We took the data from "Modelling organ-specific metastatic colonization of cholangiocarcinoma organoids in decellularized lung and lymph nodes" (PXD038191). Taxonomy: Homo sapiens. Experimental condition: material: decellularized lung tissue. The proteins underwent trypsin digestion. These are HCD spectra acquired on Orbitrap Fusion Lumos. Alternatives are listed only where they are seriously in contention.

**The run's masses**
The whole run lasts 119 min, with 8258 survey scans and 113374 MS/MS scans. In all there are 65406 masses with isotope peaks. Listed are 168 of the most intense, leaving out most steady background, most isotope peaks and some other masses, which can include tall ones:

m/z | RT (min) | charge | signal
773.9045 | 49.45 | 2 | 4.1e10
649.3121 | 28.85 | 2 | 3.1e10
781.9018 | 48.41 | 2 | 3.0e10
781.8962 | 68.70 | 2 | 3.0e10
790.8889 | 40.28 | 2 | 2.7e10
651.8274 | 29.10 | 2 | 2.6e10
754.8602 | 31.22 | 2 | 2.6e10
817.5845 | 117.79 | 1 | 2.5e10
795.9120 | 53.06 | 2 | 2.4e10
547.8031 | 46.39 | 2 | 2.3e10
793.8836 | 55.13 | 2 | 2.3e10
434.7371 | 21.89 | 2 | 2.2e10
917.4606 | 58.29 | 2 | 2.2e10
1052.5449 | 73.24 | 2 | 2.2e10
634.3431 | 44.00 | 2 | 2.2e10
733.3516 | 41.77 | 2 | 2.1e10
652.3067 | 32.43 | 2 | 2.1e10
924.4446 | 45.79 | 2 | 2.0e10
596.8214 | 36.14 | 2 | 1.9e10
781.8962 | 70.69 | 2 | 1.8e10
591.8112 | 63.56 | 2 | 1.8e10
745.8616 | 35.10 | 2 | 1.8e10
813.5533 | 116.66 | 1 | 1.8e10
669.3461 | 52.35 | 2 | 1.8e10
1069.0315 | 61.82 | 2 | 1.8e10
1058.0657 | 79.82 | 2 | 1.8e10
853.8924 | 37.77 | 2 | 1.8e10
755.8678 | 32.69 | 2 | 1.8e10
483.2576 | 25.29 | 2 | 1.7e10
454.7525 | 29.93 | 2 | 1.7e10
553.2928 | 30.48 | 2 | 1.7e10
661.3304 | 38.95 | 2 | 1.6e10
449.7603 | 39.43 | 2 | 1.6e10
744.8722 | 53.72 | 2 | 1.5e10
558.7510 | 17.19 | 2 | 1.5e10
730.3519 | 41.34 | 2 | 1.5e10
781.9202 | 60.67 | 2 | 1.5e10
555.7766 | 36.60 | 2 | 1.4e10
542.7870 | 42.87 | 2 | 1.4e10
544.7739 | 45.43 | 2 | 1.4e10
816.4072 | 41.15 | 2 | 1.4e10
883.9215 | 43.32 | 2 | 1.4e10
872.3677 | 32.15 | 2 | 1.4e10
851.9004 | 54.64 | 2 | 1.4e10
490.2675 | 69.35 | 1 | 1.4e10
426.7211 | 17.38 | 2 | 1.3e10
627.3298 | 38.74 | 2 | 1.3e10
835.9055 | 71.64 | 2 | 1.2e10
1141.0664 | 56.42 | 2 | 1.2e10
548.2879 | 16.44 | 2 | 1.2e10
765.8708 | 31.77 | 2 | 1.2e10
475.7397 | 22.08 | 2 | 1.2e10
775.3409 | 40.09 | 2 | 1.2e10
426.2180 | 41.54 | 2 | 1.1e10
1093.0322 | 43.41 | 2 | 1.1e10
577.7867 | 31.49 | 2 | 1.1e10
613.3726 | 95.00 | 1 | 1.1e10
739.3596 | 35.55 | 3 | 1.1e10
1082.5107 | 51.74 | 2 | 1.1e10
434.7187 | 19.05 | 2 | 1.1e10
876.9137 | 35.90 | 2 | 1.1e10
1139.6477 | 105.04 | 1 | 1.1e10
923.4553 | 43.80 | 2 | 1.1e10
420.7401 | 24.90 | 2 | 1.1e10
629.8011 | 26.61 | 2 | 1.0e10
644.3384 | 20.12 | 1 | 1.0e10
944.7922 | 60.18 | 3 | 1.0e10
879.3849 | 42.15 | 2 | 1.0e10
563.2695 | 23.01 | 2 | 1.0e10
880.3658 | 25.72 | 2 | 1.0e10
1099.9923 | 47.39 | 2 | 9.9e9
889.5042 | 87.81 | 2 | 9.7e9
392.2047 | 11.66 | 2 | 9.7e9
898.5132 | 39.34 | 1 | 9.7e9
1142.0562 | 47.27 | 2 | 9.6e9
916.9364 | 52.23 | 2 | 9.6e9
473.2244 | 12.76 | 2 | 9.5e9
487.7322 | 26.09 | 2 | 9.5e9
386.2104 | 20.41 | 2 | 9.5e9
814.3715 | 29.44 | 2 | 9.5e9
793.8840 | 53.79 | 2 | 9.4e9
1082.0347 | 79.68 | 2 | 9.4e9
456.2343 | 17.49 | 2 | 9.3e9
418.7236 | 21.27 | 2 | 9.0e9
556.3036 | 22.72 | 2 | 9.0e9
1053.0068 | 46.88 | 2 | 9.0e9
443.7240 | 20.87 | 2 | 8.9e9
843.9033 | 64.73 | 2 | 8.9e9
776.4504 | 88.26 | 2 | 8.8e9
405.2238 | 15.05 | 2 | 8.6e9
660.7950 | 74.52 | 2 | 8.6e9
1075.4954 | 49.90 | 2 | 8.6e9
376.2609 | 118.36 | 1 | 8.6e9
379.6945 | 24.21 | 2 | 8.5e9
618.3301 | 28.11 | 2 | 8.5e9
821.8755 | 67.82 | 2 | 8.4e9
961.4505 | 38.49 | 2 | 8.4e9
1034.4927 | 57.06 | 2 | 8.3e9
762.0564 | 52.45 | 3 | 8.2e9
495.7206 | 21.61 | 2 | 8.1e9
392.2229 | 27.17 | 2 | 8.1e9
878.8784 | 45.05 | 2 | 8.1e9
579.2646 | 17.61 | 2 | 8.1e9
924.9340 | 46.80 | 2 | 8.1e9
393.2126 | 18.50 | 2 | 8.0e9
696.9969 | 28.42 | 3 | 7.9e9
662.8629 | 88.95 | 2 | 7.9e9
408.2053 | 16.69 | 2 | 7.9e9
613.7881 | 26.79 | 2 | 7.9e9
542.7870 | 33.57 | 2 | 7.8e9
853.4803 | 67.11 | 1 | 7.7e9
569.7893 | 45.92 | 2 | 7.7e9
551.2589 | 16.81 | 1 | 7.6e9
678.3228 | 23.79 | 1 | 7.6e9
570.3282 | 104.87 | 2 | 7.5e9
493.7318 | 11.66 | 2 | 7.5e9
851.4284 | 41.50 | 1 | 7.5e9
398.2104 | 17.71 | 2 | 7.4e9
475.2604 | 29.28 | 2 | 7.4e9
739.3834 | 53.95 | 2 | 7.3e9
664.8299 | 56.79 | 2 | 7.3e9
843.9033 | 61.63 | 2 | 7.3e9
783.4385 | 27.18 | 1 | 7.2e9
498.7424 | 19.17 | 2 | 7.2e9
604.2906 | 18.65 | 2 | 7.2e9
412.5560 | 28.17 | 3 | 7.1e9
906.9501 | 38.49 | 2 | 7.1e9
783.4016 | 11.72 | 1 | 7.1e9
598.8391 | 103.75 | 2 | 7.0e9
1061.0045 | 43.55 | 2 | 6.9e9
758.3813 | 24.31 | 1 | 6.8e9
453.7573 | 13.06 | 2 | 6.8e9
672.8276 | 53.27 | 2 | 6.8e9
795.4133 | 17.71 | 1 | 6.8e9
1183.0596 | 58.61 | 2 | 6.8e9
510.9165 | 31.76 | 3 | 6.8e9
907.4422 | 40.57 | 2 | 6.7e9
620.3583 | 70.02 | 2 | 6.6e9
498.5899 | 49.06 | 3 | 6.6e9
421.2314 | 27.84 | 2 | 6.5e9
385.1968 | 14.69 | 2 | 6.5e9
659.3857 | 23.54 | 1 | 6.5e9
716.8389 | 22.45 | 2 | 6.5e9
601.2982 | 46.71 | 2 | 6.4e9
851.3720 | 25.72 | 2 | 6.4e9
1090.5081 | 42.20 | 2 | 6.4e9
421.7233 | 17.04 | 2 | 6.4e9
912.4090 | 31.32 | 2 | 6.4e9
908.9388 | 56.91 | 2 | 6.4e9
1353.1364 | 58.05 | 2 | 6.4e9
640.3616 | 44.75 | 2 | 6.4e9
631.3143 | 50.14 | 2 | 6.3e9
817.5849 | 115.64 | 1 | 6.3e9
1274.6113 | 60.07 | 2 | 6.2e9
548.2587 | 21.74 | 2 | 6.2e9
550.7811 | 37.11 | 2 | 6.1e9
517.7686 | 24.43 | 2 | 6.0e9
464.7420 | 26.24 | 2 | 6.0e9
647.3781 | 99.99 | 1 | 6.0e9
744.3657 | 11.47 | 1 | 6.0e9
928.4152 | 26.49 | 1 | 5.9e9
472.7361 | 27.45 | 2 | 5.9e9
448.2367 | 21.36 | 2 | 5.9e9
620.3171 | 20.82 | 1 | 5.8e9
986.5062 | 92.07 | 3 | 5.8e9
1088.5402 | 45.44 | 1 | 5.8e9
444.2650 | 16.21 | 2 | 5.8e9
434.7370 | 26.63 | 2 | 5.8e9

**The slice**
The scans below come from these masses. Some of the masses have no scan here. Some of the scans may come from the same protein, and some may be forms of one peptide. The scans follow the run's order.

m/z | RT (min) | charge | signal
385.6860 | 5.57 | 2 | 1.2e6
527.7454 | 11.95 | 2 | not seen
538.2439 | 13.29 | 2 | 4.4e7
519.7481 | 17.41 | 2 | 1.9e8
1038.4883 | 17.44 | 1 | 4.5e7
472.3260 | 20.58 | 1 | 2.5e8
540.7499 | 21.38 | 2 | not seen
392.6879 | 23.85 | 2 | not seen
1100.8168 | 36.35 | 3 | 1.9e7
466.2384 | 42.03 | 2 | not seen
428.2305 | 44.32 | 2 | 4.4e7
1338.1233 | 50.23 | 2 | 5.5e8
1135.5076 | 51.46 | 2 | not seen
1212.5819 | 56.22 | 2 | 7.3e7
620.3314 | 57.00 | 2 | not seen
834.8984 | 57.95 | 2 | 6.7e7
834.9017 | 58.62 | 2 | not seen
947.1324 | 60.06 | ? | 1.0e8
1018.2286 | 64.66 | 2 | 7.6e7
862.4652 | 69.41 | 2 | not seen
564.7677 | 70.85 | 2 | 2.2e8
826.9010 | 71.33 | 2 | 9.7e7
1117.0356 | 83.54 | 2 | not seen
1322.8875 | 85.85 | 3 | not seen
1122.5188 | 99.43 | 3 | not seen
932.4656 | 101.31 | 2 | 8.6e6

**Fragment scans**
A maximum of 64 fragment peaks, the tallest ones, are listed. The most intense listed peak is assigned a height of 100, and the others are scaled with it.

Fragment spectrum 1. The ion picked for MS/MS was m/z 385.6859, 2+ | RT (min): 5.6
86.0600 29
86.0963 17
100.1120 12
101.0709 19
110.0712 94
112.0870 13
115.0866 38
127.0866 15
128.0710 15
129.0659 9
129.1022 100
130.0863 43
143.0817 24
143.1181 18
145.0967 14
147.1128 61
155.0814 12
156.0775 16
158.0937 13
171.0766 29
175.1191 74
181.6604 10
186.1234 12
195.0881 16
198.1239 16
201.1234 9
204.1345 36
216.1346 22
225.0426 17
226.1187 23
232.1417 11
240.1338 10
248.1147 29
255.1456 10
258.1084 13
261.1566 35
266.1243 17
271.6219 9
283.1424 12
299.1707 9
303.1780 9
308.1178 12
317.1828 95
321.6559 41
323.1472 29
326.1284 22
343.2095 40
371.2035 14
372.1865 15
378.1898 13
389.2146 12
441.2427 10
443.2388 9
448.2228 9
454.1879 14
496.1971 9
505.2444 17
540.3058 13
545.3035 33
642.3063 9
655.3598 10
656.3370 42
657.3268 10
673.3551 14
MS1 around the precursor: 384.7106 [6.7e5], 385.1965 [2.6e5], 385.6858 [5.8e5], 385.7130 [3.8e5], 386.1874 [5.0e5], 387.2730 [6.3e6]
Potential peptides: {"GAHGMP[Oxidation]GK": 0.99}
Source protein: Collagen alpha-2(V) chain (COL5A2, P05997)
Matched peaks:
a2: 101.0709
immonium H: 110.0712
b2: 129.0659
y1-H2O: 129.1022
y1-NH3: 130.0863
y1: 147.1128
y2-H2O: 186.1234
y2: 204.1345
b3-H2O: 248.1147
b3: 266.1243
y3-H2O: 299.1707
y3: 317.1828
y6^2+: 321.6559
b4: 323.1472
int. HGM: 326.1284
y4: 448.2228
b5: 454.1879
y5: 505.2444
y6: 642.3063

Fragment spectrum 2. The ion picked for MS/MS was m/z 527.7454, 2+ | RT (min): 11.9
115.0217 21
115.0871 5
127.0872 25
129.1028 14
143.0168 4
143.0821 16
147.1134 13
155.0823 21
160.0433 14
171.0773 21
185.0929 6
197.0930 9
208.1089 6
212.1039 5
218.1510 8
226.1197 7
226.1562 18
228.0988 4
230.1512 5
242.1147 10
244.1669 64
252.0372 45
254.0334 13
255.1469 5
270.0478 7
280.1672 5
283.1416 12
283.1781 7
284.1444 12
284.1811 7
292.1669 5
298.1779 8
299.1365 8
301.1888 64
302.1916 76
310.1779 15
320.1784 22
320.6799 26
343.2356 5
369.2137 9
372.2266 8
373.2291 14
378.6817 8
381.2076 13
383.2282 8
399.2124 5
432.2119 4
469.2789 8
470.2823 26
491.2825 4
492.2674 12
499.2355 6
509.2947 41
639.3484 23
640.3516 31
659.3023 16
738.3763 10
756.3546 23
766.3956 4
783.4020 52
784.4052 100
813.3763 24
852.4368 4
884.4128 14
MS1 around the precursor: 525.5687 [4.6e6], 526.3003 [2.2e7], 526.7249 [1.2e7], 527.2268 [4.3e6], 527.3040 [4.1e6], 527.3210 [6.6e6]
Potential peptides: {"GP[Oxidation]AGPP[Oxidation]GGP[Oxidation]GDK": 0.40}
Source protein: Collagen alpha-2(V) chain (COL5A2, P05997), if the peptide is right
Matched peaks:
y1-H2O: 129.1028
a2: 143.0821
y1: 147.1134
b2: 171.0773
b3: 242.1147
b4: 299.1365
y8^2+: 378.6817
y4: 432.2119
y11^2+: 499.2355
y7: 659.3023
y8: 756.3546
y9: 813.3763
y10: 884.4128

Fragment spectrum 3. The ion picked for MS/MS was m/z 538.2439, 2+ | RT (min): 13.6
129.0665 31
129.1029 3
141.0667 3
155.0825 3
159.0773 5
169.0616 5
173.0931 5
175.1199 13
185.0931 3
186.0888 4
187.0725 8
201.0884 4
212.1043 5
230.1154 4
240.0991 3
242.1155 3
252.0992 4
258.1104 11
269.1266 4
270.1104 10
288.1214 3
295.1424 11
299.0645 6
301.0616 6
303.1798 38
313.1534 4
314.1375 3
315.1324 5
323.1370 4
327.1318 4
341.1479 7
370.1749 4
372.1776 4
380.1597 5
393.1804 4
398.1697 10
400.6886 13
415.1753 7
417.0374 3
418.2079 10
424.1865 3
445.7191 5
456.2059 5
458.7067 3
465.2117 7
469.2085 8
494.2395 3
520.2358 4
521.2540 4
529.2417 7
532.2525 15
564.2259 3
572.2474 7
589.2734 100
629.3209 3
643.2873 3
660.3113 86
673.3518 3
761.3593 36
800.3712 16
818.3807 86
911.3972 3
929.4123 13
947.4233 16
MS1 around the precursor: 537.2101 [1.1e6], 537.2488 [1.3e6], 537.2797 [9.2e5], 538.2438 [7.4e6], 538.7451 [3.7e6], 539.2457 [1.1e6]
Potential peptides: {"GAEGTAGNDGAR": 0.99}
Source protein: Collagen alpha-2(V) chain (COL5A2, P05997)
Matched peaks:
b2: 129.0665
int. GT-H2O: 141.0667
int. TA-H2O: 155.0825
int. GT: 159.0773
int. EG-H2O: 169.0616
int. TA: 173.0931
y1: 175.1199
int. EG: 187.0725
int. AE: 201.0884
a3: 230.1154
b3-H2O: 240.0991
b3: 258.1104
int. EGT-H2O: 270.1104
int. EGT: 288.1214
y6^2+: 295.1424
y3: 303.1798
b4: 315.1324
y8-H2O^2+: 372.1776
b5-H2O: 398.1697
y9-H2O^2+: 400.6886
y4: 418.2079
y10-H2O^2+: 465.2117
b6-H2O: 469.2085
prec-H2O^2+: 529.2417
y5: 532.2525
y6-NH3: 572.2474
y6: 589.2734
y7-NH3: 643.2873
y7: 660.3113
y8: 761.3593
y9-H2O: 800.3712
y9: 818.3807
y10-H2O: 929.4123
y10: 947.4233

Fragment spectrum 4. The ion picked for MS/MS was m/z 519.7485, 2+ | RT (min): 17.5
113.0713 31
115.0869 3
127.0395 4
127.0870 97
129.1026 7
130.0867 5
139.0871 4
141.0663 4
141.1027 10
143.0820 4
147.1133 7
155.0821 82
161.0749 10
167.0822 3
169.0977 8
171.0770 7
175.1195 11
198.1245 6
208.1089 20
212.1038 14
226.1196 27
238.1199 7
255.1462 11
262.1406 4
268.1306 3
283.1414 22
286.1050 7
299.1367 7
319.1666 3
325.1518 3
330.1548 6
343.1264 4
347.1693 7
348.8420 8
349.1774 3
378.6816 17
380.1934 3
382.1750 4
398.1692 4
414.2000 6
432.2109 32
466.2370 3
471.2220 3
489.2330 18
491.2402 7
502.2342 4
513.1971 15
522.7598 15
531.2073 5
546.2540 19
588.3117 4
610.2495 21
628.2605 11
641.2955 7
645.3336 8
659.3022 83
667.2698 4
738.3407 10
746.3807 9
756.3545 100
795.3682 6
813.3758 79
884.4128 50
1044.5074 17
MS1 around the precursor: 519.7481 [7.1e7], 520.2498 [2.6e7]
Potential peptides: {"GPAGPP[Oxidation]GGP[Oxidation]GDK": 0.90}
Source protein: Collagen alpha-2(V) chain (COL5A2, P05997)
Matched peaks:
a2: 127.0870
y1-H2O: 129.1026
y1-NH3: 130.0867
int. PA-CO: 141.1027
int. P[Oxidation]G-CO: 143.0820
y1: 147.1133
b2: 155.0821
int. PA: 169.0977
int. P[Oxidation]G: 171.0770
a3: 198.1245
b3-H2O: 208.1089
b3: 226.1196
a4: 255.1462
y2: 262.1406
int. GPP[Oxidation]: 268.1306
b4: 283.1414
int. P[Oxidation]GD: 286.1050
y3: 319.1666
int. GPP[Oxidation]G: 325.1518
y7^2+: 330.1548
int. GP[Oxidation]GD: 343.1264
y8^2+: 378.6816
b5: 380.1934
int. P[Oxidation]GGP[Oxidation]G: 398.1692
y4-H2O: 414.2000
y4: 432.2109
y5-H2O: 471.2220
y5: 489.2330
y11^2+: 491.2402
int. P[Oxidation]GGP[Oxidation]GD: 513.1971
y6: 546.2540
y7-H2O: 641.2955
y7: 659.3022
y8-H2O: 738.3407
y8: 756.3545
y9-H2O: 795.3682
y9: 813.3758
y10: 884.4128

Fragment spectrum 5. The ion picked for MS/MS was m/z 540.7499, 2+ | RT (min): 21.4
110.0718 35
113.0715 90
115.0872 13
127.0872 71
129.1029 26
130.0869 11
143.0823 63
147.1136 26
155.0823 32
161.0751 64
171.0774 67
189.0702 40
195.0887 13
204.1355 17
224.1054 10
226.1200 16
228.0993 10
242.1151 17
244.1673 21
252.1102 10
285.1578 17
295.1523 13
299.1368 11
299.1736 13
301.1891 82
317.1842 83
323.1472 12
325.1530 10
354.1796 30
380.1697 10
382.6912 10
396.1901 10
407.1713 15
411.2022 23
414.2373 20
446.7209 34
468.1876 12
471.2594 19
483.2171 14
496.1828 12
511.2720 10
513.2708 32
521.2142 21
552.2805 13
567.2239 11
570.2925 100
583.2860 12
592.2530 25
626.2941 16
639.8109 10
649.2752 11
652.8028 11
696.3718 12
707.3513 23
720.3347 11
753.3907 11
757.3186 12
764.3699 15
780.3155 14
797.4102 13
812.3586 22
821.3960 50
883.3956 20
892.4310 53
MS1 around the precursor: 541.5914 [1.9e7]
Potential peptides: {"GMAGGHGPDGPK": 0.99}
Source protein: Collagen alpha-2(V) chain (COL5A2, P05997)
Matched peaks:
immonium H: 110.0718
int. GP-CO: 127.0872
y1-H2O: 129.1029
y1-NH3: 130.0869
y1: 147.1136
int. GP: 155.0823
a2: 161.0751
b2: 189.0702
int. GH: 195.0887
y2: 244.1673
int. GGH: 252.1102
y3: 301.1891
int. AGGH: 323.1472
y7^2+: 354.1796
y8^2+: 382.6912
int. HGPD: 407.1713
y9^2+: 411.2022
y10^2+: 446.7209
y5: 513.2708
y6-H2O: 552.2805
y6: 570.2925
y7: 707.3513
y8: 764.3699
b9: 780.3155
y9: 821.3960
y10: 892.4310

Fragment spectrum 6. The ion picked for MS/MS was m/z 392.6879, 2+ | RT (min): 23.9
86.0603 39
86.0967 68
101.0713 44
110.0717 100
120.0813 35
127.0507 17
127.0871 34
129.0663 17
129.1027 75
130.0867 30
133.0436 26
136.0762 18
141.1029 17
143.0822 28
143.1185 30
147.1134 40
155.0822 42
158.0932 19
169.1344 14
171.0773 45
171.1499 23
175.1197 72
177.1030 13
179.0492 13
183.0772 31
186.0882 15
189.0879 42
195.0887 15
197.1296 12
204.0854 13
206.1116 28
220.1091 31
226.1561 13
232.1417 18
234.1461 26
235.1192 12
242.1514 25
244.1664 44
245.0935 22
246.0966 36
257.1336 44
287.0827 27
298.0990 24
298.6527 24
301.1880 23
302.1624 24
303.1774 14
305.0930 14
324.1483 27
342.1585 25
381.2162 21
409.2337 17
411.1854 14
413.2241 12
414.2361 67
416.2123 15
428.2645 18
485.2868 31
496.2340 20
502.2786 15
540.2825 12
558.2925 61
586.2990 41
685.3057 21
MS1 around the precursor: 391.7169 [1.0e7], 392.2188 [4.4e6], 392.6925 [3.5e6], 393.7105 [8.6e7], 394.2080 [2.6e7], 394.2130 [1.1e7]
Potential peptides: {"VGSC[Carbamidomethyl]FSK": 0.90}
Source protein: Noggin (NOG, Q13253)
Matched peaks:
immonium F: 120.0813
a2: 129.1027
y1-NH3: 130.0867
immonium C(cam): 133.0436
y1: 147.1134
y2: 234.1461
y3: 381.2162
y6: 685.3057

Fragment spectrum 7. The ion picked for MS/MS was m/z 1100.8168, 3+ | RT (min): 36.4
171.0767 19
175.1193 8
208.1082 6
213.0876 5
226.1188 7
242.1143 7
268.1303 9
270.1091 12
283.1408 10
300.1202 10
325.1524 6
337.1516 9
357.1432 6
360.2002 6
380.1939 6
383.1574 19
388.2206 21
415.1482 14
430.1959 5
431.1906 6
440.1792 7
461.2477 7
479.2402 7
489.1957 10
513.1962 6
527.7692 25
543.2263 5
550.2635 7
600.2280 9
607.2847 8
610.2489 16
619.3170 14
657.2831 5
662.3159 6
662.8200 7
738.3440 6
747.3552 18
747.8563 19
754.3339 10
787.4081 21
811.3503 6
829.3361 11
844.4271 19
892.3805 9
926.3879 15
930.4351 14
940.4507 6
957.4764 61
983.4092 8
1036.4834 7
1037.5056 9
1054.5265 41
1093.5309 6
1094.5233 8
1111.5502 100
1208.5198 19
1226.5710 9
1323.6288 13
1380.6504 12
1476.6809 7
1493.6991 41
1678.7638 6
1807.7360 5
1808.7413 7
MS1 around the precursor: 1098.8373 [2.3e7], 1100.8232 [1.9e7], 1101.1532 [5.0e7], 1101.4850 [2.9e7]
Potential peptides: no reliable match

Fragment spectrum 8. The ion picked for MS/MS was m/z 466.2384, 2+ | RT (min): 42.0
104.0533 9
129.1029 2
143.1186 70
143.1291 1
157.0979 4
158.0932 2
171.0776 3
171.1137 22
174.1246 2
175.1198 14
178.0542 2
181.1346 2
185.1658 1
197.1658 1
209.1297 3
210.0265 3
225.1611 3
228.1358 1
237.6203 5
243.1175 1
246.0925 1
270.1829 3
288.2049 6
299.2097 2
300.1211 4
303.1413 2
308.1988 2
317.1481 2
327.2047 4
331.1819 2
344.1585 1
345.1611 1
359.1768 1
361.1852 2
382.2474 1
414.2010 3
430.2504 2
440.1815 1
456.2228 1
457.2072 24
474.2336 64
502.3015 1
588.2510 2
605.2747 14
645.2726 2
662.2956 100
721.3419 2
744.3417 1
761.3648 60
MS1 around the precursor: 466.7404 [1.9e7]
Potential peptides: {"GIVGMP[Oxidation]GQ[Deamidated]R": 0.99}
Source protein: Collagen alpha-2(V) chain (COL5A2, P05997)
Matched peaks:
immonium M: 104.0533
int. VG-CO: 129.1029
a2: 143.1186
int. VG: 157.0979
y1-NH3: 158.0932
int. P[Oxidation]G: 171.0776
b2: 171.1137
y1: 175.1198
y4^2+: 237.6203
b3: 270.1829
a4: 299.2097
int. P[Oxidation]GQ[Deamidated]: 300.1211
y5^2+: 303.1413
b4: 327.2047
y3-NH3: 344.1585
y3: 361.1852
y4-H2O: 456.2228
y4-NH3: 457.2072
y4: 474.2336
y5-NH3: 588.2510
y5: 605.2747
y6-NH3: 645.2726
y6: 662.2956
y7-NH3: 744.3417
y7: 761.3648

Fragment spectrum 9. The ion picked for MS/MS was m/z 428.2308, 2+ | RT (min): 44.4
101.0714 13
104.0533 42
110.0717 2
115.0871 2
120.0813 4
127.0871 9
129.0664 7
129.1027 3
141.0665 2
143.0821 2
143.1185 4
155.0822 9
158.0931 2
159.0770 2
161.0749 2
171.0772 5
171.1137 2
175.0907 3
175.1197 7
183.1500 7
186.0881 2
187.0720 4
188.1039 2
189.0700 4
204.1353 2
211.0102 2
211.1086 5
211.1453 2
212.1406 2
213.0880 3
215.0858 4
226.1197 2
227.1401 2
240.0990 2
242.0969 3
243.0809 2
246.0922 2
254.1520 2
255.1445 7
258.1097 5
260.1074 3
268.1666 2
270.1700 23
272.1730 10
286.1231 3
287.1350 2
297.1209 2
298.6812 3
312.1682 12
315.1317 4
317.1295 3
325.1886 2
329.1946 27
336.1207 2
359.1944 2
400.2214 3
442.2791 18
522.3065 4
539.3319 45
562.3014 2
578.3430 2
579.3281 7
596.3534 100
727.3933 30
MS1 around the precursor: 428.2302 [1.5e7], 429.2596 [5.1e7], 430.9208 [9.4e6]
Potential peptides: {"GAMGPLGPR": 0.99}
Source protein: Collagen alpha-2(V) chain (COL5A2, P05997)
Matched peaks:
a2: 101.0714
immonium M: 104.0533
int. GP-CO: 127.0871
b2: 129.0664
int. LG-CO: 143.1185
int. GP: 155.0822
y1-NH3: 158.0931
int. MG-CO: 161.0749
int. LG: 171.1137
y1: 175.1197
int. PL-CO: 183.1500
int. MG: 189.0700
int. PL: 211.1453
b3-H2O: 242.0969
y2-NH3: 255.1445
b3: 260.1074
int. GPL: 268.1666
y5^2+: 270.1700
y2: 272.1730
int. MGP: 286.1231
y6^2+: 298.6812
y3-NH3: 312.1682
b4: 317.1295
int. GPLG: 325.1886
y3: 329.1946
y4: 442.2791
y5-NH3: 522.3065
y5: 539.3319
y6-NH3: 579.3281
y6: 596.3534
y7: 727.3933

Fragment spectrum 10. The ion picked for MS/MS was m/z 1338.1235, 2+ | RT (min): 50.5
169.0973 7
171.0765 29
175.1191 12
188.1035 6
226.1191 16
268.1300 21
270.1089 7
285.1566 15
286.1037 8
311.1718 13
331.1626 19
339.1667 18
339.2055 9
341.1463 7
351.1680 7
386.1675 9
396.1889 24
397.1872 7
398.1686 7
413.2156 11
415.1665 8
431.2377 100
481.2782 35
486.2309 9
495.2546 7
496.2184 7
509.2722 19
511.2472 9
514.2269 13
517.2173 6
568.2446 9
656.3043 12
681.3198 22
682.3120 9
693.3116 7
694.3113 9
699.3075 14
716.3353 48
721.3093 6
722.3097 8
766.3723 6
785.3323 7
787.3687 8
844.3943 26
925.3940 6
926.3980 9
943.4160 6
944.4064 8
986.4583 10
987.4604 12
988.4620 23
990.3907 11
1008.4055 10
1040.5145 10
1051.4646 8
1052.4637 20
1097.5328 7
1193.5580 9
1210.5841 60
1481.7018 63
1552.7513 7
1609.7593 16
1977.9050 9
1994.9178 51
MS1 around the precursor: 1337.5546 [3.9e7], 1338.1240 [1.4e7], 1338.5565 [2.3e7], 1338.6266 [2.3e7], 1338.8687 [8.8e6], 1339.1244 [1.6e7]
Potential peptides: {"GDP[Oxidation]GPAGLP[Oxidation]GSQGAP[Oxidation]GTP[Oxidation]GPVGAP[Oxidation]GDAGQR": 0.35}
Source protein: Collagen alpha-2(V) chain (COL5A2, P05997), if the peptide is right
Matched peaks:
int. PA: 169.0973
int. P[Oxidation]G: 171.0765
y1: 175.1191
int. GPA: 226.1191
int. P[Oxidation]GP: 268.1300
b3: 286.1037
int. GPVG: 311.1718
int. P[Oxidation]GPA: 339.1667
int. PAGL: 339.2055
int. P[Oxidation]GSQ: 386.1675
int. P[Oxidation]GPAG: 396.1889
y4: 431.2377
int. P[Oxidation]GPVGA: 495.2546
int. P[Oxidation]GPAGL: 509.2722
int. P[Oxidation]GSQGA: 514.2269
b7: 568.2446
b8: 681.3198
y7-NH3: 699.3075
y7: 716.3353
y8: 787.3687
y9: 844.3943
y11: 1040.5145
y12: 1097.5328
y13-NH3: 1193.5580
y13: 1210.5841
y16: 1481.7018
y17: 1552.7513
y18: 1609.7593
y22-NH3: 1977.9050
y22: 1994.9178

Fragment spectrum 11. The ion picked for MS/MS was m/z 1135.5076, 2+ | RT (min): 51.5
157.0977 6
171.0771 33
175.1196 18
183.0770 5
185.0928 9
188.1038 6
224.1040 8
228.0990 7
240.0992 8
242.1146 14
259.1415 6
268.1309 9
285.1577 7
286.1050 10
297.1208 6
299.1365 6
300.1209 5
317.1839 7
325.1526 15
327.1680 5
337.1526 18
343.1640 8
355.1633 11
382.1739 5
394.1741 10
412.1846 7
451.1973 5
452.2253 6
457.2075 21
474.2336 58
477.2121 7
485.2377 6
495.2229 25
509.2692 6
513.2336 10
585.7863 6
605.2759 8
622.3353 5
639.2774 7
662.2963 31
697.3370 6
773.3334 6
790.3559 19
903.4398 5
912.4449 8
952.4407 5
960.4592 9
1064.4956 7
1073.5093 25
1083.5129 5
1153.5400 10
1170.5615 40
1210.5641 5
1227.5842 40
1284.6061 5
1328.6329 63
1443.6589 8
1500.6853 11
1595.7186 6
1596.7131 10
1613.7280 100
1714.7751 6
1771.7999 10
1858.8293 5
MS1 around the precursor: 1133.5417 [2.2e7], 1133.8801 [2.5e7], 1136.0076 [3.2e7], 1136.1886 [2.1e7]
Potential peptides: {"GSP[Oxidation]GPSGTP[Oxidation]GDTGPP[Oxidation]GLQGMP[Oxidation]GER": 0.50, "GSPGP[Oxidation]SGTP[Oxidation]GDTGPP[Oxidation]GLQGMP[Oxidation]GER": 0.25}
Positional isomers that this scan does not fully resolve.
Source protein: Collagen alpha-2(V) chain (COL5A2, P05997), if the peptide is right
Matched peaks (first sequence):
int. PS-CO: 157.0977
int. P[Oxidation]G: 171.0771
y1: 175.1196
int. PS: 185.0928
int. GPS-H2O: 224.1040
b3-H2O: 240.0992
int. GPS: 242.1146
int. P[Oxidation]GP: 268.1309
int. P[Oxidation]GD: 286.1050
b4-H2O: 297.1208
int. GPSG: 299.1365
int. P[Oxidation]GE: 300.1209
int. GPP[Oxidation]G: 325.1526
int. PSGT: 343.1640
int. SP[Oxidation]GP: 355.1633
b5-H2O: 394.1741
b5: 412.1846
y4-NH3: 457.2075
y4: 474.2336
int. P[Oxidation]GPSGT: 513.2336
y5: 605.2759
b8-H2O: 639.2774
y6: 662.2963
y7-NH3: 773.3334
y7: 790.3559
y8: 903.4398
y9: 960.4592
y10: 1073.5093
y11-NH3: 1153.5400
y11: 1170.5615
y12-NH3: 1210.5641
y12: 1227.5842
y13: 1328.6329
y14: 1443.6589
y15: 1500.6853
y16-H2O: 1595.7186
y16-NH3: 1596.7131
y16: 1613.7280
y17: 1714.7751
y18: 1771.7999
y19: 1858.8293

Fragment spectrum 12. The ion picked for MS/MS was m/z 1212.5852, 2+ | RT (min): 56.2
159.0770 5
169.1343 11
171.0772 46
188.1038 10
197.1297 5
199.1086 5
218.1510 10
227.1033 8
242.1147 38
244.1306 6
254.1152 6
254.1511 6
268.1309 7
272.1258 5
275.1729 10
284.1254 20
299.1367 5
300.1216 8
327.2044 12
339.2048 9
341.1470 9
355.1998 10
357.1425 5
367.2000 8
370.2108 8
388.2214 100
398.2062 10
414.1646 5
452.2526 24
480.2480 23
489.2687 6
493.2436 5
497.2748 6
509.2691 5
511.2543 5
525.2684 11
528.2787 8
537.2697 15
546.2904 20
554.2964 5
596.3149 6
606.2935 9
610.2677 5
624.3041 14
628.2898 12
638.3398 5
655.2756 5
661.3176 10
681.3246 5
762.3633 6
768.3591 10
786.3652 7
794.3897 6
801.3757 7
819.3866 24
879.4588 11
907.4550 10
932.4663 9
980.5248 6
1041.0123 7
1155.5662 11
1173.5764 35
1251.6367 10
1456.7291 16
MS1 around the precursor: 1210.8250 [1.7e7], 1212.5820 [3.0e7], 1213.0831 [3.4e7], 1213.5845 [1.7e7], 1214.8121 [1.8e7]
Potential peptides: {"GETGPP[Oxidation]GP[Oxidation]VGSP[Oxidation]GLP[Oxidation]GAIGTDGTP[Oxidation]GAK": 0.20, "GETGP[Oxidation]P[Oxidation]GPVGSP[Oxidation]GLP[Oxidation]GAIGTDGTP[Oxidation]GAK": 0.15}
Positional isomers that this scan does not fully resolve.
Source protein: Collagen alpha-2(V) chain (COL5A2, P05997), if the peptide is right
Matched peaks (first sequence):
a2: 159.0770
y2: 218.1510
int. P[Oxidation]GA: 242.1147
int. VGS: 244.1306
int. GTP[Oxidation]-H2O: 254.1152
int. GPP[Oxidation]: 268.1309
int. GTP[Oxidation]: 272.1258
y3: 275.1729
int. P[Oxidation]GP[Oxidation]: 284.1254
int. LP[Oxidation]GA: 355.1998
y4-H2O: 370.2108
y4: 388.2214
int. PP[Oxidation]GP[Oxidation]V: 480.2480
y5: 489.2687
int. P[Oxidation]GLP[Oxidation]GA: 525.2684
y6-H2O: 528.2787
int. PP[Oxidation]GP[Oxidation]VG: 537.2697
y6: 546.2904
y7: 661.3176
y8: 762.3633
y9-H2O: 801.3757
y9: 819.3866
y10: 932.4663
y13-H2O: 1155.5662
y13: 1173.5764
y16: 1456.7291

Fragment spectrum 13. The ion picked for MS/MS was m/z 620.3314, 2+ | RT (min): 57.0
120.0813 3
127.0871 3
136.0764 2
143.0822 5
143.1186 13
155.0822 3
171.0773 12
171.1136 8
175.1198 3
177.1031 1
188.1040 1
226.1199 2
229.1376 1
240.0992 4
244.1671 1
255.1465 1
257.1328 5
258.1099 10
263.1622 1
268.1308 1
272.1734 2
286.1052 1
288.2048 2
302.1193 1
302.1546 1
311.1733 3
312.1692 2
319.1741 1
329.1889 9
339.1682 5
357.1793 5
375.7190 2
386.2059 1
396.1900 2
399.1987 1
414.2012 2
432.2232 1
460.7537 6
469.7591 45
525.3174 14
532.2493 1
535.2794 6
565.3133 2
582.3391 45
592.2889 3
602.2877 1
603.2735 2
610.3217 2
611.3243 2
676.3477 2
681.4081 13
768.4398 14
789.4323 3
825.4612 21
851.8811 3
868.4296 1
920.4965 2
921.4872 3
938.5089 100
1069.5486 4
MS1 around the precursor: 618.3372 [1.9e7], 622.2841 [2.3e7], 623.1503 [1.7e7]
Potential peptides: {"GLMP[Oxidation]GSVGPVGPR": 0.99}
Source protein: Collagen alpha-2(V) chain (COL5A2, P05997)
Matched peaks:
int. GP-CO: 127.0871
int. P[Oxidation]G-CO: 143.0822
a2: 143.1186
int. GP: 155.0822
int. P[Oxidation]G: 171.0773
b2: 171.1136
y1: 175.1198
int. P[Oxidation]GS-H2O: 240.0992
y2-NH3: 255.1465
int. P[Oxidation]GS: 258.1099
y2: 272.1734
int. MP[Oxidation]G: 302.1193
b3: 302.1546
int. GPVG: 311.1733
y3-NH3: 312.1692
int. P[Oxidation]GSV: 357.1793
y8-H2O^2+: 375.7190
int. P[Oxidation]GSVG: 414.2012
y10-H2O^2+: 460.7537
y10^2+: 469.7591
y5: 525.3174
y11^2+: 535.2794
y6-NH3: 565.3133
y6: 582.3391
prec-H2O^2+: 611.3243
y7: 681.4081
y8: 768.4398
y9: 825.4612
y10-H2O: 920.4965
y10-NH3: 921.4872
y10: 938.5089
y11: 1069.5486

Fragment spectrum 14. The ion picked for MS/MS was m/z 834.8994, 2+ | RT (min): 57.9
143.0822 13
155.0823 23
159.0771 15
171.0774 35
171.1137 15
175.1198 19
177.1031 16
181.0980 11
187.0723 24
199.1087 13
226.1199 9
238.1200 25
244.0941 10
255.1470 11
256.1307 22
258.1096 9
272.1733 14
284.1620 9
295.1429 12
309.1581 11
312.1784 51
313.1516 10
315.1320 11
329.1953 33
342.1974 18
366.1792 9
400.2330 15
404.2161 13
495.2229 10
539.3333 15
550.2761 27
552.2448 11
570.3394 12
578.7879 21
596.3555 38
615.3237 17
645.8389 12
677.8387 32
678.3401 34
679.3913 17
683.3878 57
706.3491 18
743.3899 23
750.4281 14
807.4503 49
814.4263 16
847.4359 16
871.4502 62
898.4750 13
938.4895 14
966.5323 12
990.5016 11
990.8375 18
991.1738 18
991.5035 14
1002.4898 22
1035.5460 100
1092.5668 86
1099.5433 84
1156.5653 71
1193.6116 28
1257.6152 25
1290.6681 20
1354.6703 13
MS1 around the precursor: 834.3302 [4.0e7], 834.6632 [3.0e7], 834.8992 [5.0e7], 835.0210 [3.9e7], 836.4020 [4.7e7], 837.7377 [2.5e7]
Compared with scan 9, the neutral mass is about 813.34 Da heavier. Recurring here: scan 9's y1, y2, y3, y5 and y6.
Potential peptides: {"GEAGPTGPMGAM[Oxidation]GPLGPR": 0.99}
Source protein: Collagen alpha-2(V) chain (COL5A2, P05997)
Matched peaks:
int. GP: 155.0823
a2: 159.0771
int. LG: 171.1137
y1: 175.1198
int. PT-H2O: 181.0980
b2: 187.0723
int. PT: 199.1087
int. AGP: 226.1199
int. GPT-H2O: 238.1200
y2-NH3: 255.1470
int. GPT: 256.1307
b3: 258.1096
y2: 272.1733
int. GPTG: 313.1516
b4: 315.1320
y3: 329.1953
b6-H2O: 495.2229
y5: 539.3333
y11^2+: 550.2761
b7-H2O: 552.2448
y12^2+: 578.7879
y6: 596.3555
y14-CH4SO^2+: 645.8389
y14^2+: 677.8387
y14^2+ isotope: 678.3401
y7-CH4SO: 679.3913
y15^2+: 706.3491
y7: 743.3899
y8-CH4SO: 750.4281
y9-CH4SO: 807.4503
y8: 814.4263
y9: 871.4502
y10-CH4SO: 938.4895
y10: 1002.4898
y11-CH4SO: 1035.5460
y12-CH4SO: 1092.5668
y11: 1099.5433
y12: 1156.5653
y13-CH4SO: 1193.6116
y13: 1257.6152
y14-CH4SO: 1290.6681
y14: 1354.6703

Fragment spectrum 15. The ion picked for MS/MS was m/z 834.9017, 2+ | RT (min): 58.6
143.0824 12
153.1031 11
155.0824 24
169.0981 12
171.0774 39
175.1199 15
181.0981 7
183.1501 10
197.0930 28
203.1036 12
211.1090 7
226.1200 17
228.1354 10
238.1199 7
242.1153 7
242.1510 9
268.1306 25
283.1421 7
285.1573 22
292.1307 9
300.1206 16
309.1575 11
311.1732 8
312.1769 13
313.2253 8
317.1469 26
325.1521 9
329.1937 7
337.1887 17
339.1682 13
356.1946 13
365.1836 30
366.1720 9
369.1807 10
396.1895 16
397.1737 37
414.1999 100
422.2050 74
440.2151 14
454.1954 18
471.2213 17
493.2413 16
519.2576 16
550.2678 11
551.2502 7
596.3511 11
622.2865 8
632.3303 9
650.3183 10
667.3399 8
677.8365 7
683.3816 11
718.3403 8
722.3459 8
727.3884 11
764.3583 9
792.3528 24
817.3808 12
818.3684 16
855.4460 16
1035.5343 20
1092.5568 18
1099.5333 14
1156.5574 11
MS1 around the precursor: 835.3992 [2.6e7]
The same precursor as scan 14. A modification may sit on another residue here, which would move the fragments between the two sites. The peaks in common include that scan's y1, y3, y6, y11, y11^2+, y12 and y14^2+.
Potential peptides: {"GEAGPTGPM[Oxidation]GAMGPLGPR": 0.90}
Source protein: Collagen alpha-2(V) chain (COL5A2, P05997)
Matched peaks:
y1: 175.1199
y3: 329.1937
y10-NH3^2+: 493.2413
y11^2+: 550.2678
y6: 596.3511
y14^2+: 677.8365
y7: 727.3884
y9: 855.4460
y11-CH4SO: 1035.5343
y12-CH4SO: 1092.5568
y11: 1099.5333
y12: 1156.5574

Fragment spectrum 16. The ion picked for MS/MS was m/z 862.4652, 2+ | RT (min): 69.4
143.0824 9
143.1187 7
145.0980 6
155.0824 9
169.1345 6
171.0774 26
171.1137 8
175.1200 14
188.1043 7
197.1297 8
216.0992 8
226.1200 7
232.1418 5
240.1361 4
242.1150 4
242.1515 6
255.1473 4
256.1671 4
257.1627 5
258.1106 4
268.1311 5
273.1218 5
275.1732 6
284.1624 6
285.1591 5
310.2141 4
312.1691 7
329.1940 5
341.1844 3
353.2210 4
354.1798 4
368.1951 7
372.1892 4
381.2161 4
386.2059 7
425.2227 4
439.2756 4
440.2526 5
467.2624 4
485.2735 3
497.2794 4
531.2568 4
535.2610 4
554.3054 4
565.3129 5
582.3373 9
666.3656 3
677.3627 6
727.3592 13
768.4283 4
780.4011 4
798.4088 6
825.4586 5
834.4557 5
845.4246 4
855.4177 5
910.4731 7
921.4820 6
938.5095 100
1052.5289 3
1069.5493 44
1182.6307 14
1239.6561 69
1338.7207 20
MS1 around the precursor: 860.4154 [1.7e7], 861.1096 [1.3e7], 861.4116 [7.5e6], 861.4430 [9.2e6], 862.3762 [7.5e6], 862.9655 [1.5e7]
Against scan 13, the neutral mass is about 484.27 Da heavier. Recurring here: that scan's y1, y6, y8, y9, y10 and y11.
Potential peptides: {"LGSQVGLMP[Oxidation]GSVGPVGPR": 0.99}
Source protein: Collagen alpha-2(V) chain (COL5A2, P05997)
Matched peaks:
int. P[Oxidation]G-CO: 143.0824
a2: 143.1187
int. GP: 155.0824
int. PV-CO: 169.1345
int. P[Oxidation]G: 171.0774
b2: 171.1137
y1: 175.1200
int. SQ-CO: 188.1043
int. PV: 197.1297
int. SQ: 216.0992
b3-H2O: 240.1361
y2-NH3: 255.1473
int. P[Oxidation]GS: 258.1106
int. GSQ: 273.1218
int. QVG: 285.1591
y3-NH3: 312.1691
y3: 329.1940
int. SVGP: 341.1844
int. VGPV: 353.2210
b4-H2O: 368.1951
int. GSQV: 372.1892
b4: 386.2059
b5-H2O: 467.2624
b5: 485.2735
y6-NH3: 565.3129
y6: 582.3373
y8: 768.4283
y9: 825.4586
y10-NH3: 921.4820
y10: 938.5095
y11-NH3: 1052.5289
y11: 1069.5493
y12: 1182.6307
y13: 1239.6561
y14: 1338.7207

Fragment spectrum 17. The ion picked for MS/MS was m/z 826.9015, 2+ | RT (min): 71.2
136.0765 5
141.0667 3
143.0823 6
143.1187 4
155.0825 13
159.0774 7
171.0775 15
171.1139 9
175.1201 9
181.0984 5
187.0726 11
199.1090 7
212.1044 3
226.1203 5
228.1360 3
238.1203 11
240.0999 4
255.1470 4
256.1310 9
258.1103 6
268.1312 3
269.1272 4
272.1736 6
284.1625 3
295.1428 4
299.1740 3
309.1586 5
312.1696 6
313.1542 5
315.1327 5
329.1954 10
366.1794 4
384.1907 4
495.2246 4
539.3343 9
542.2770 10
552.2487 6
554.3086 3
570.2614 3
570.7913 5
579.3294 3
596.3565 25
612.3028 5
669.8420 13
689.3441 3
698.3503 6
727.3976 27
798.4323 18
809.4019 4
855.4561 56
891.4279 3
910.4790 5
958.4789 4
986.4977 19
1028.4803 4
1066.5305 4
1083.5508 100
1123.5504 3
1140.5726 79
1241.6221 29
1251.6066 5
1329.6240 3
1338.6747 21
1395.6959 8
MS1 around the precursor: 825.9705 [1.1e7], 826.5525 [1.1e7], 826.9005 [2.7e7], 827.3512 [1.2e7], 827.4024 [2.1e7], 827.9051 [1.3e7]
Compared with scan 14, the neutral mass is about 16.00 Da lighter. Shared peaks include that scan's b2, b3, b4, y1, y2, y3, y5 and y6. Moved by the same mass: that scan's y7 to 727.3976, y8 to 798.4323, y9 to 855.4561, y10 to 986.4977, y11 to 1083.5508.
Potential peptides: {"GEAGPTGPMGAMGPLGPR": 0.99}
Source protein: Collagen alpha-2(V) chain (COL5A2, P05997)
Matched peaks:
int. LG-CO: 143.1187
int. GP: 155.0825
a2: 159.0774
int. LG: 171.1139
y1: 175.1201
int. PT-H2O: 181.0984
b2: 187.0726
int. PT: 199.1090
int. AGP: 226.1203
int. GPT-H2O: 238.1203
b3-H2O: 240.0999
y2-NH3: 255.1470
int. GPT: 256.1310
b3: 258.1103
y2: 272.1736
y3-NH3: 312.1696
int. GPTG: 313.1542
b4: 315.1327
y3: 329.1954
b6-H2O: 495.2246
y5: 539.3343
y11^2+: 542.2770
b7-H2O: 552.2487
b7: 570.2614
y12^2+: 570.7913
y6-NH3: 579.3294
y6: 596.3565
y13-H2O^2+: 612.3028
y14^2+: 669.8420
y15-H2O^2+: 689.3441
y15^2+: 698.3503
y7: 727.3976
y8: 798.4323
y9: 855.4561
y10: 986.4977
y11-NH3: 1066.5305
y11: 1083.5508
y12-NH3: 1123.5504
y12: 1140.5726
y13: 1241.6221
y14: 1338.6747
y15: 1395.6959

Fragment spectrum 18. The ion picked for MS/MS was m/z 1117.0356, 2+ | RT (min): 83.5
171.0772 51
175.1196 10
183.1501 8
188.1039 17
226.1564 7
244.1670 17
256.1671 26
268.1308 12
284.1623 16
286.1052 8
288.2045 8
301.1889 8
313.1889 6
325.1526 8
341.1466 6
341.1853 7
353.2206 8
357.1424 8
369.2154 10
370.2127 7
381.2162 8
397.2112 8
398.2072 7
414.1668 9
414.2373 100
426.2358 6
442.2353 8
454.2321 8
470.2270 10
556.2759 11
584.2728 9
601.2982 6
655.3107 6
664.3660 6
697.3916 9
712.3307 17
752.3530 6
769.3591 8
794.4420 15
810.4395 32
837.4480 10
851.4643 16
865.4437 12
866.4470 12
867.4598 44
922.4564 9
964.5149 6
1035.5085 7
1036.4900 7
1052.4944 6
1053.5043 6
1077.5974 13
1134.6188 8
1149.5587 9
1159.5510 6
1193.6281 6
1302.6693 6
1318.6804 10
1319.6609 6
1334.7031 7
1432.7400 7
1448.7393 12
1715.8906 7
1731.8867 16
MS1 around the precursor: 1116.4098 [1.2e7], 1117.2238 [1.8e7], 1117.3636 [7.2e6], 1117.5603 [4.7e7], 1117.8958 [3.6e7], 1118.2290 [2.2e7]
Potential peptides: {"GEPGITGLPGEKGM[Oxidation]AGGHGPDGPK via the M+1 peak": 0.20, "GEP[Oxidation]GITGLPGEKGMAGGHGPDGPK via the M+1 peak": 0.15, "GEPGITGLP[Oxidation]GEKGMAGGHGPDGPK via the M+1 peak": 0.15, "GEPGITGLPGEKGMAGGHGP[Oxidation]DGPK via the M+1 peak": 0.05}
Positional isomers that this scan does not fully resolve.
Source protein: Collagen alpha-2(V) chain (COL5A2, P05997), if the peptide is right
Matched peaks (first sequence):
y2-H2O: 226.1564
y2: 244.1670
y3-NH3: 284.1623
y3: 301.1889
b4: 341.1466
y4-H2O: 398.2072
a5: 426.2358
b5: 454.2321
b13: 1193.6281

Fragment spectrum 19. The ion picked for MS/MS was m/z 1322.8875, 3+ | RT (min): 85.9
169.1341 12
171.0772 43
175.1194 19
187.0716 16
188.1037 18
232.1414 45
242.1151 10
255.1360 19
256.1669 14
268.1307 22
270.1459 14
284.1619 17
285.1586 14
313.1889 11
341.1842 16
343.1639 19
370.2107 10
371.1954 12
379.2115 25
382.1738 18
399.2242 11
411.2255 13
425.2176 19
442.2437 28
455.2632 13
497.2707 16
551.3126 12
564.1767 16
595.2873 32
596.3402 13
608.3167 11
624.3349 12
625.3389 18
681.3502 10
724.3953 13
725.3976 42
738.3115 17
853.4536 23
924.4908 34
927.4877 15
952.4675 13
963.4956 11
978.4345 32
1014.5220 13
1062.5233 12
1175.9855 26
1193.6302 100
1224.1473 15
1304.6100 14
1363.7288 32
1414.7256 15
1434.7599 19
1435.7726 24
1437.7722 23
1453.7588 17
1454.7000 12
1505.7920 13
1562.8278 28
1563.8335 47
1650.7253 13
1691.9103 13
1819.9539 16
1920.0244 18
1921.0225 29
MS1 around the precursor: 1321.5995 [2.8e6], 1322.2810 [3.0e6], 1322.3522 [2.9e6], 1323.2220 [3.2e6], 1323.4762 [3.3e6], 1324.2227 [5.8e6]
Potential peptides: {"IEC[Carbamidomethyl]QDVLDC[Carbamidomethyl]ADPVTPPGEC[Carbamidomethyl]C[Carbamidomethyl]PVC[Carbamidomethyl]SQTPGGGN[Deamidated]TN[Deamidated]FGR": 0.55}
Source protein: Collagen alpha-2(V) chain (COL5A2, P05997), if the peptide is right
Matched peaks:
y1: 175.1194
y2: 232.1414
y3: 379.2115
y5: 595.2873
y10: 978.4345
y22^2+: 1175.9855
y16: 1650.7253

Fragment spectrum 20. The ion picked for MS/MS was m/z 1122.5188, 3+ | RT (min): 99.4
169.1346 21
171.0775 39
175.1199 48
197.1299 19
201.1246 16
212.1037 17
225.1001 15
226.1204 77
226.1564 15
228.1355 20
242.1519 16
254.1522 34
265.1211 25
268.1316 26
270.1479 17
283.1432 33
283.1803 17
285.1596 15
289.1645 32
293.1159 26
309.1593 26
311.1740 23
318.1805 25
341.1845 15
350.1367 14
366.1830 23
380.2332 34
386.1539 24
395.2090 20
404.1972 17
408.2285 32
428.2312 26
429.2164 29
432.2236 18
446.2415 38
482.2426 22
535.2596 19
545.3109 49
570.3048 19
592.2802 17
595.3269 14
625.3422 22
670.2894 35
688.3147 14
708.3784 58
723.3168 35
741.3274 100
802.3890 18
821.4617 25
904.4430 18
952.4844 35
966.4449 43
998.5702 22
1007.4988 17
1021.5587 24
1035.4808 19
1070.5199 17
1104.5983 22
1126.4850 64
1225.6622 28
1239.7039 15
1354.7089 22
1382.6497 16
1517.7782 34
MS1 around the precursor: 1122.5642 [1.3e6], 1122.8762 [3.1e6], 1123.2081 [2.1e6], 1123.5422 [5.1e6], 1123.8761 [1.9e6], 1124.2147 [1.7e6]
Potential peptides: unassigned

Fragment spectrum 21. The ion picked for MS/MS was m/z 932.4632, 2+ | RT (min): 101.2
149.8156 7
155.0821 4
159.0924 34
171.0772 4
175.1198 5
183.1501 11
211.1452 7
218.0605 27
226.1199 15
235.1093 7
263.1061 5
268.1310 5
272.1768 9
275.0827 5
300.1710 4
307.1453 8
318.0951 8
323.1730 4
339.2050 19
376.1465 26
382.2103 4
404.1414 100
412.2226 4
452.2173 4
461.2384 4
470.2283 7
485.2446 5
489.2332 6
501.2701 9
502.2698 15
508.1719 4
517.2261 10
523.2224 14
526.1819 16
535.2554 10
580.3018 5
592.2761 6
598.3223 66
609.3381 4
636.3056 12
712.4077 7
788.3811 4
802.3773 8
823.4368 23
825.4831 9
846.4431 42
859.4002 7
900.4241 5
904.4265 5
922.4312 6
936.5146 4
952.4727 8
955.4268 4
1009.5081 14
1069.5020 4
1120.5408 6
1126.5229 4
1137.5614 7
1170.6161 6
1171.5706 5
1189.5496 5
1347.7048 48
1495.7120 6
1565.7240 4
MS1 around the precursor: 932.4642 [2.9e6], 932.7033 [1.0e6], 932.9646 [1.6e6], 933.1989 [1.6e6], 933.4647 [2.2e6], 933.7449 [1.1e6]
Potential peptides: {"C[Carbamidomethyl]GWIPIQYPIISEC[Carbamidomethyl]K": 0.99}
Source protein: Noggin (NOG, Q13253)
Matched peaks:
immonium W: 159.0924
int. IP-CO: 183.1501
int. IP: 211.1452
b2: 218.0605
int. WI-CO: 272.1768
int. WI: 300.1710
y2: 307.1453
int. PIQ: 339.2050
a3: 376.1465
b3: 404.1414
a4: 489.2332
int. PIQY: 502.2698
b4: 517.2261
y4: 523.2224
y5: 636.3056
int. PIQYPI: 712.4077
y7: 846.4431
y8: 1009.5081
y9-NH3: 1120.5408
y9: 1137.5614
y11: 1347.7048

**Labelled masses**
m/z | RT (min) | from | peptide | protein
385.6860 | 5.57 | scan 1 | GAHGMP[Oxidation]GK | COL5A2
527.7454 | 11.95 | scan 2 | GP[Oxidation]AGPP[Oxidation]GGP[Oxidation]GDK (only a guess) | COL5A2, if the peptide is right
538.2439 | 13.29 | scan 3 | GAEGTAGNDGAR | COL5A2
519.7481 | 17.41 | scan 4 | GPAGPP[Oxidation]GGP[Oxidation]GDK | COL5A2
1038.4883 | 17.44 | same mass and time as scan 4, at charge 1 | GPAGPP[Oxidation]GGP[Oxidation]GDK | COL5A2
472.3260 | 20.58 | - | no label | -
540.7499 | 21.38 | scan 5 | GMAGGHGPDGPK | COL5A2
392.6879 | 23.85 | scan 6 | VGSC[Carbamidomethyl]FSK | NOG
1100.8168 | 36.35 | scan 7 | no label | -
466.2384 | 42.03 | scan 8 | GIVGMP[Oxidation]GQ[Deamidated]R | COL5A2
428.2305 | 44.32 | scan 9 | GAMGPLGPR | COL5A2
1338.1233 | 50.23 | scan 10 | GDP[Oxidation]GPAGLP[Oxidation]GSQGAP[Oxidation]GTP[Oxidation]GPVGAP[Oxidation]GDAGQR (only a guess) | COL5A2, if the peptide is right
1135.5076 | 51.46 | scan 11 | GSP[Oxidation]GPSGTP[Oxidation]GDTGPP[Oxidation]GLQGMP[Oxidation]GER (only a guess) | COL5A2, if the peptide is right
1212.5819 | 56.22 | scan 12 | GETGPP[Oxidation]GP[Oxidation]VGSP[Oxidation]GLP[Oxidation]GAIGTDGTP[Oxidation]GAK (only a guess) | COL5A2, if the peptide is right
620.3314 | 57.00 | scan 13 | GLMP[Oxidation]GSVGPVGPR | COL5A2
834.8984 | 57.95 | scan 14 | GEAGPTGPMGAM[Oxidation]GPLGPR | COL5A2
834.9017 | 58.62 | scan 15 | GEAGPTGPM[Oxidation]GAMGPLGPR | COL5A2
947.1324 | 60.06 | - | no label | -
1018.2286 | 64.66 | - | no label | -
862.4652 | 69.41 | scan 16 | LGSQVGLMP[Oxidation]GSVGPVGPR | COL5A2
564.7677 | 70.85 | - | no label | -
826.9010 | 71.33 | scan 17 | GEAGPTGPMGAMGPLGPR | COL5A2
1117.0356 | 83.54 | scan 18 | GEPGITGLPGEKGM[Oxidation]AGGHGPDGPK via the M+1 peak (only a guess) | COL5A2, if the peptide is right
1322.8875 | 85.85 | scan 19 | IEC[Carbamidomethyl]QDVLDC[Carbamidomethyl]ADPVTPPGEC[Carbamidomethyl]C[Carbamidomethyl]PVC[Carbamidomethyl]SQTPGGGN[Deamidated]TN[Deamidated]FGR (uncertain) | COL5A2, if the peptide is right
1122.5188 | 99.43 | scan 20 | no label | -
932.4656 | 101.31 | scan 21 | C[Carbamidomethyl]GWIPIQYPIISEC[Carbamidomethyl]K | NOG

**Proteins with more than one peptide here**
- Scans 1, 3, 4, 5, 8, 9, 13, 14, 15, 16 and 17: 9 peptides of Collagen alpha-2(V) chain (COL5A2, P05997). These scans cover residues 204-221, 321-338, 357-364, 732-743, 786-797, 957-968 and 993-1001 of its 1499 residues. Scans 2, 10, 11, 12, 18 and 19 may belong here too.
- Scans 6 and 21: 2 peptides of Noggin (NOG, Q13253). These scans cover residues 175-181 and 215-229 of its 232 residues.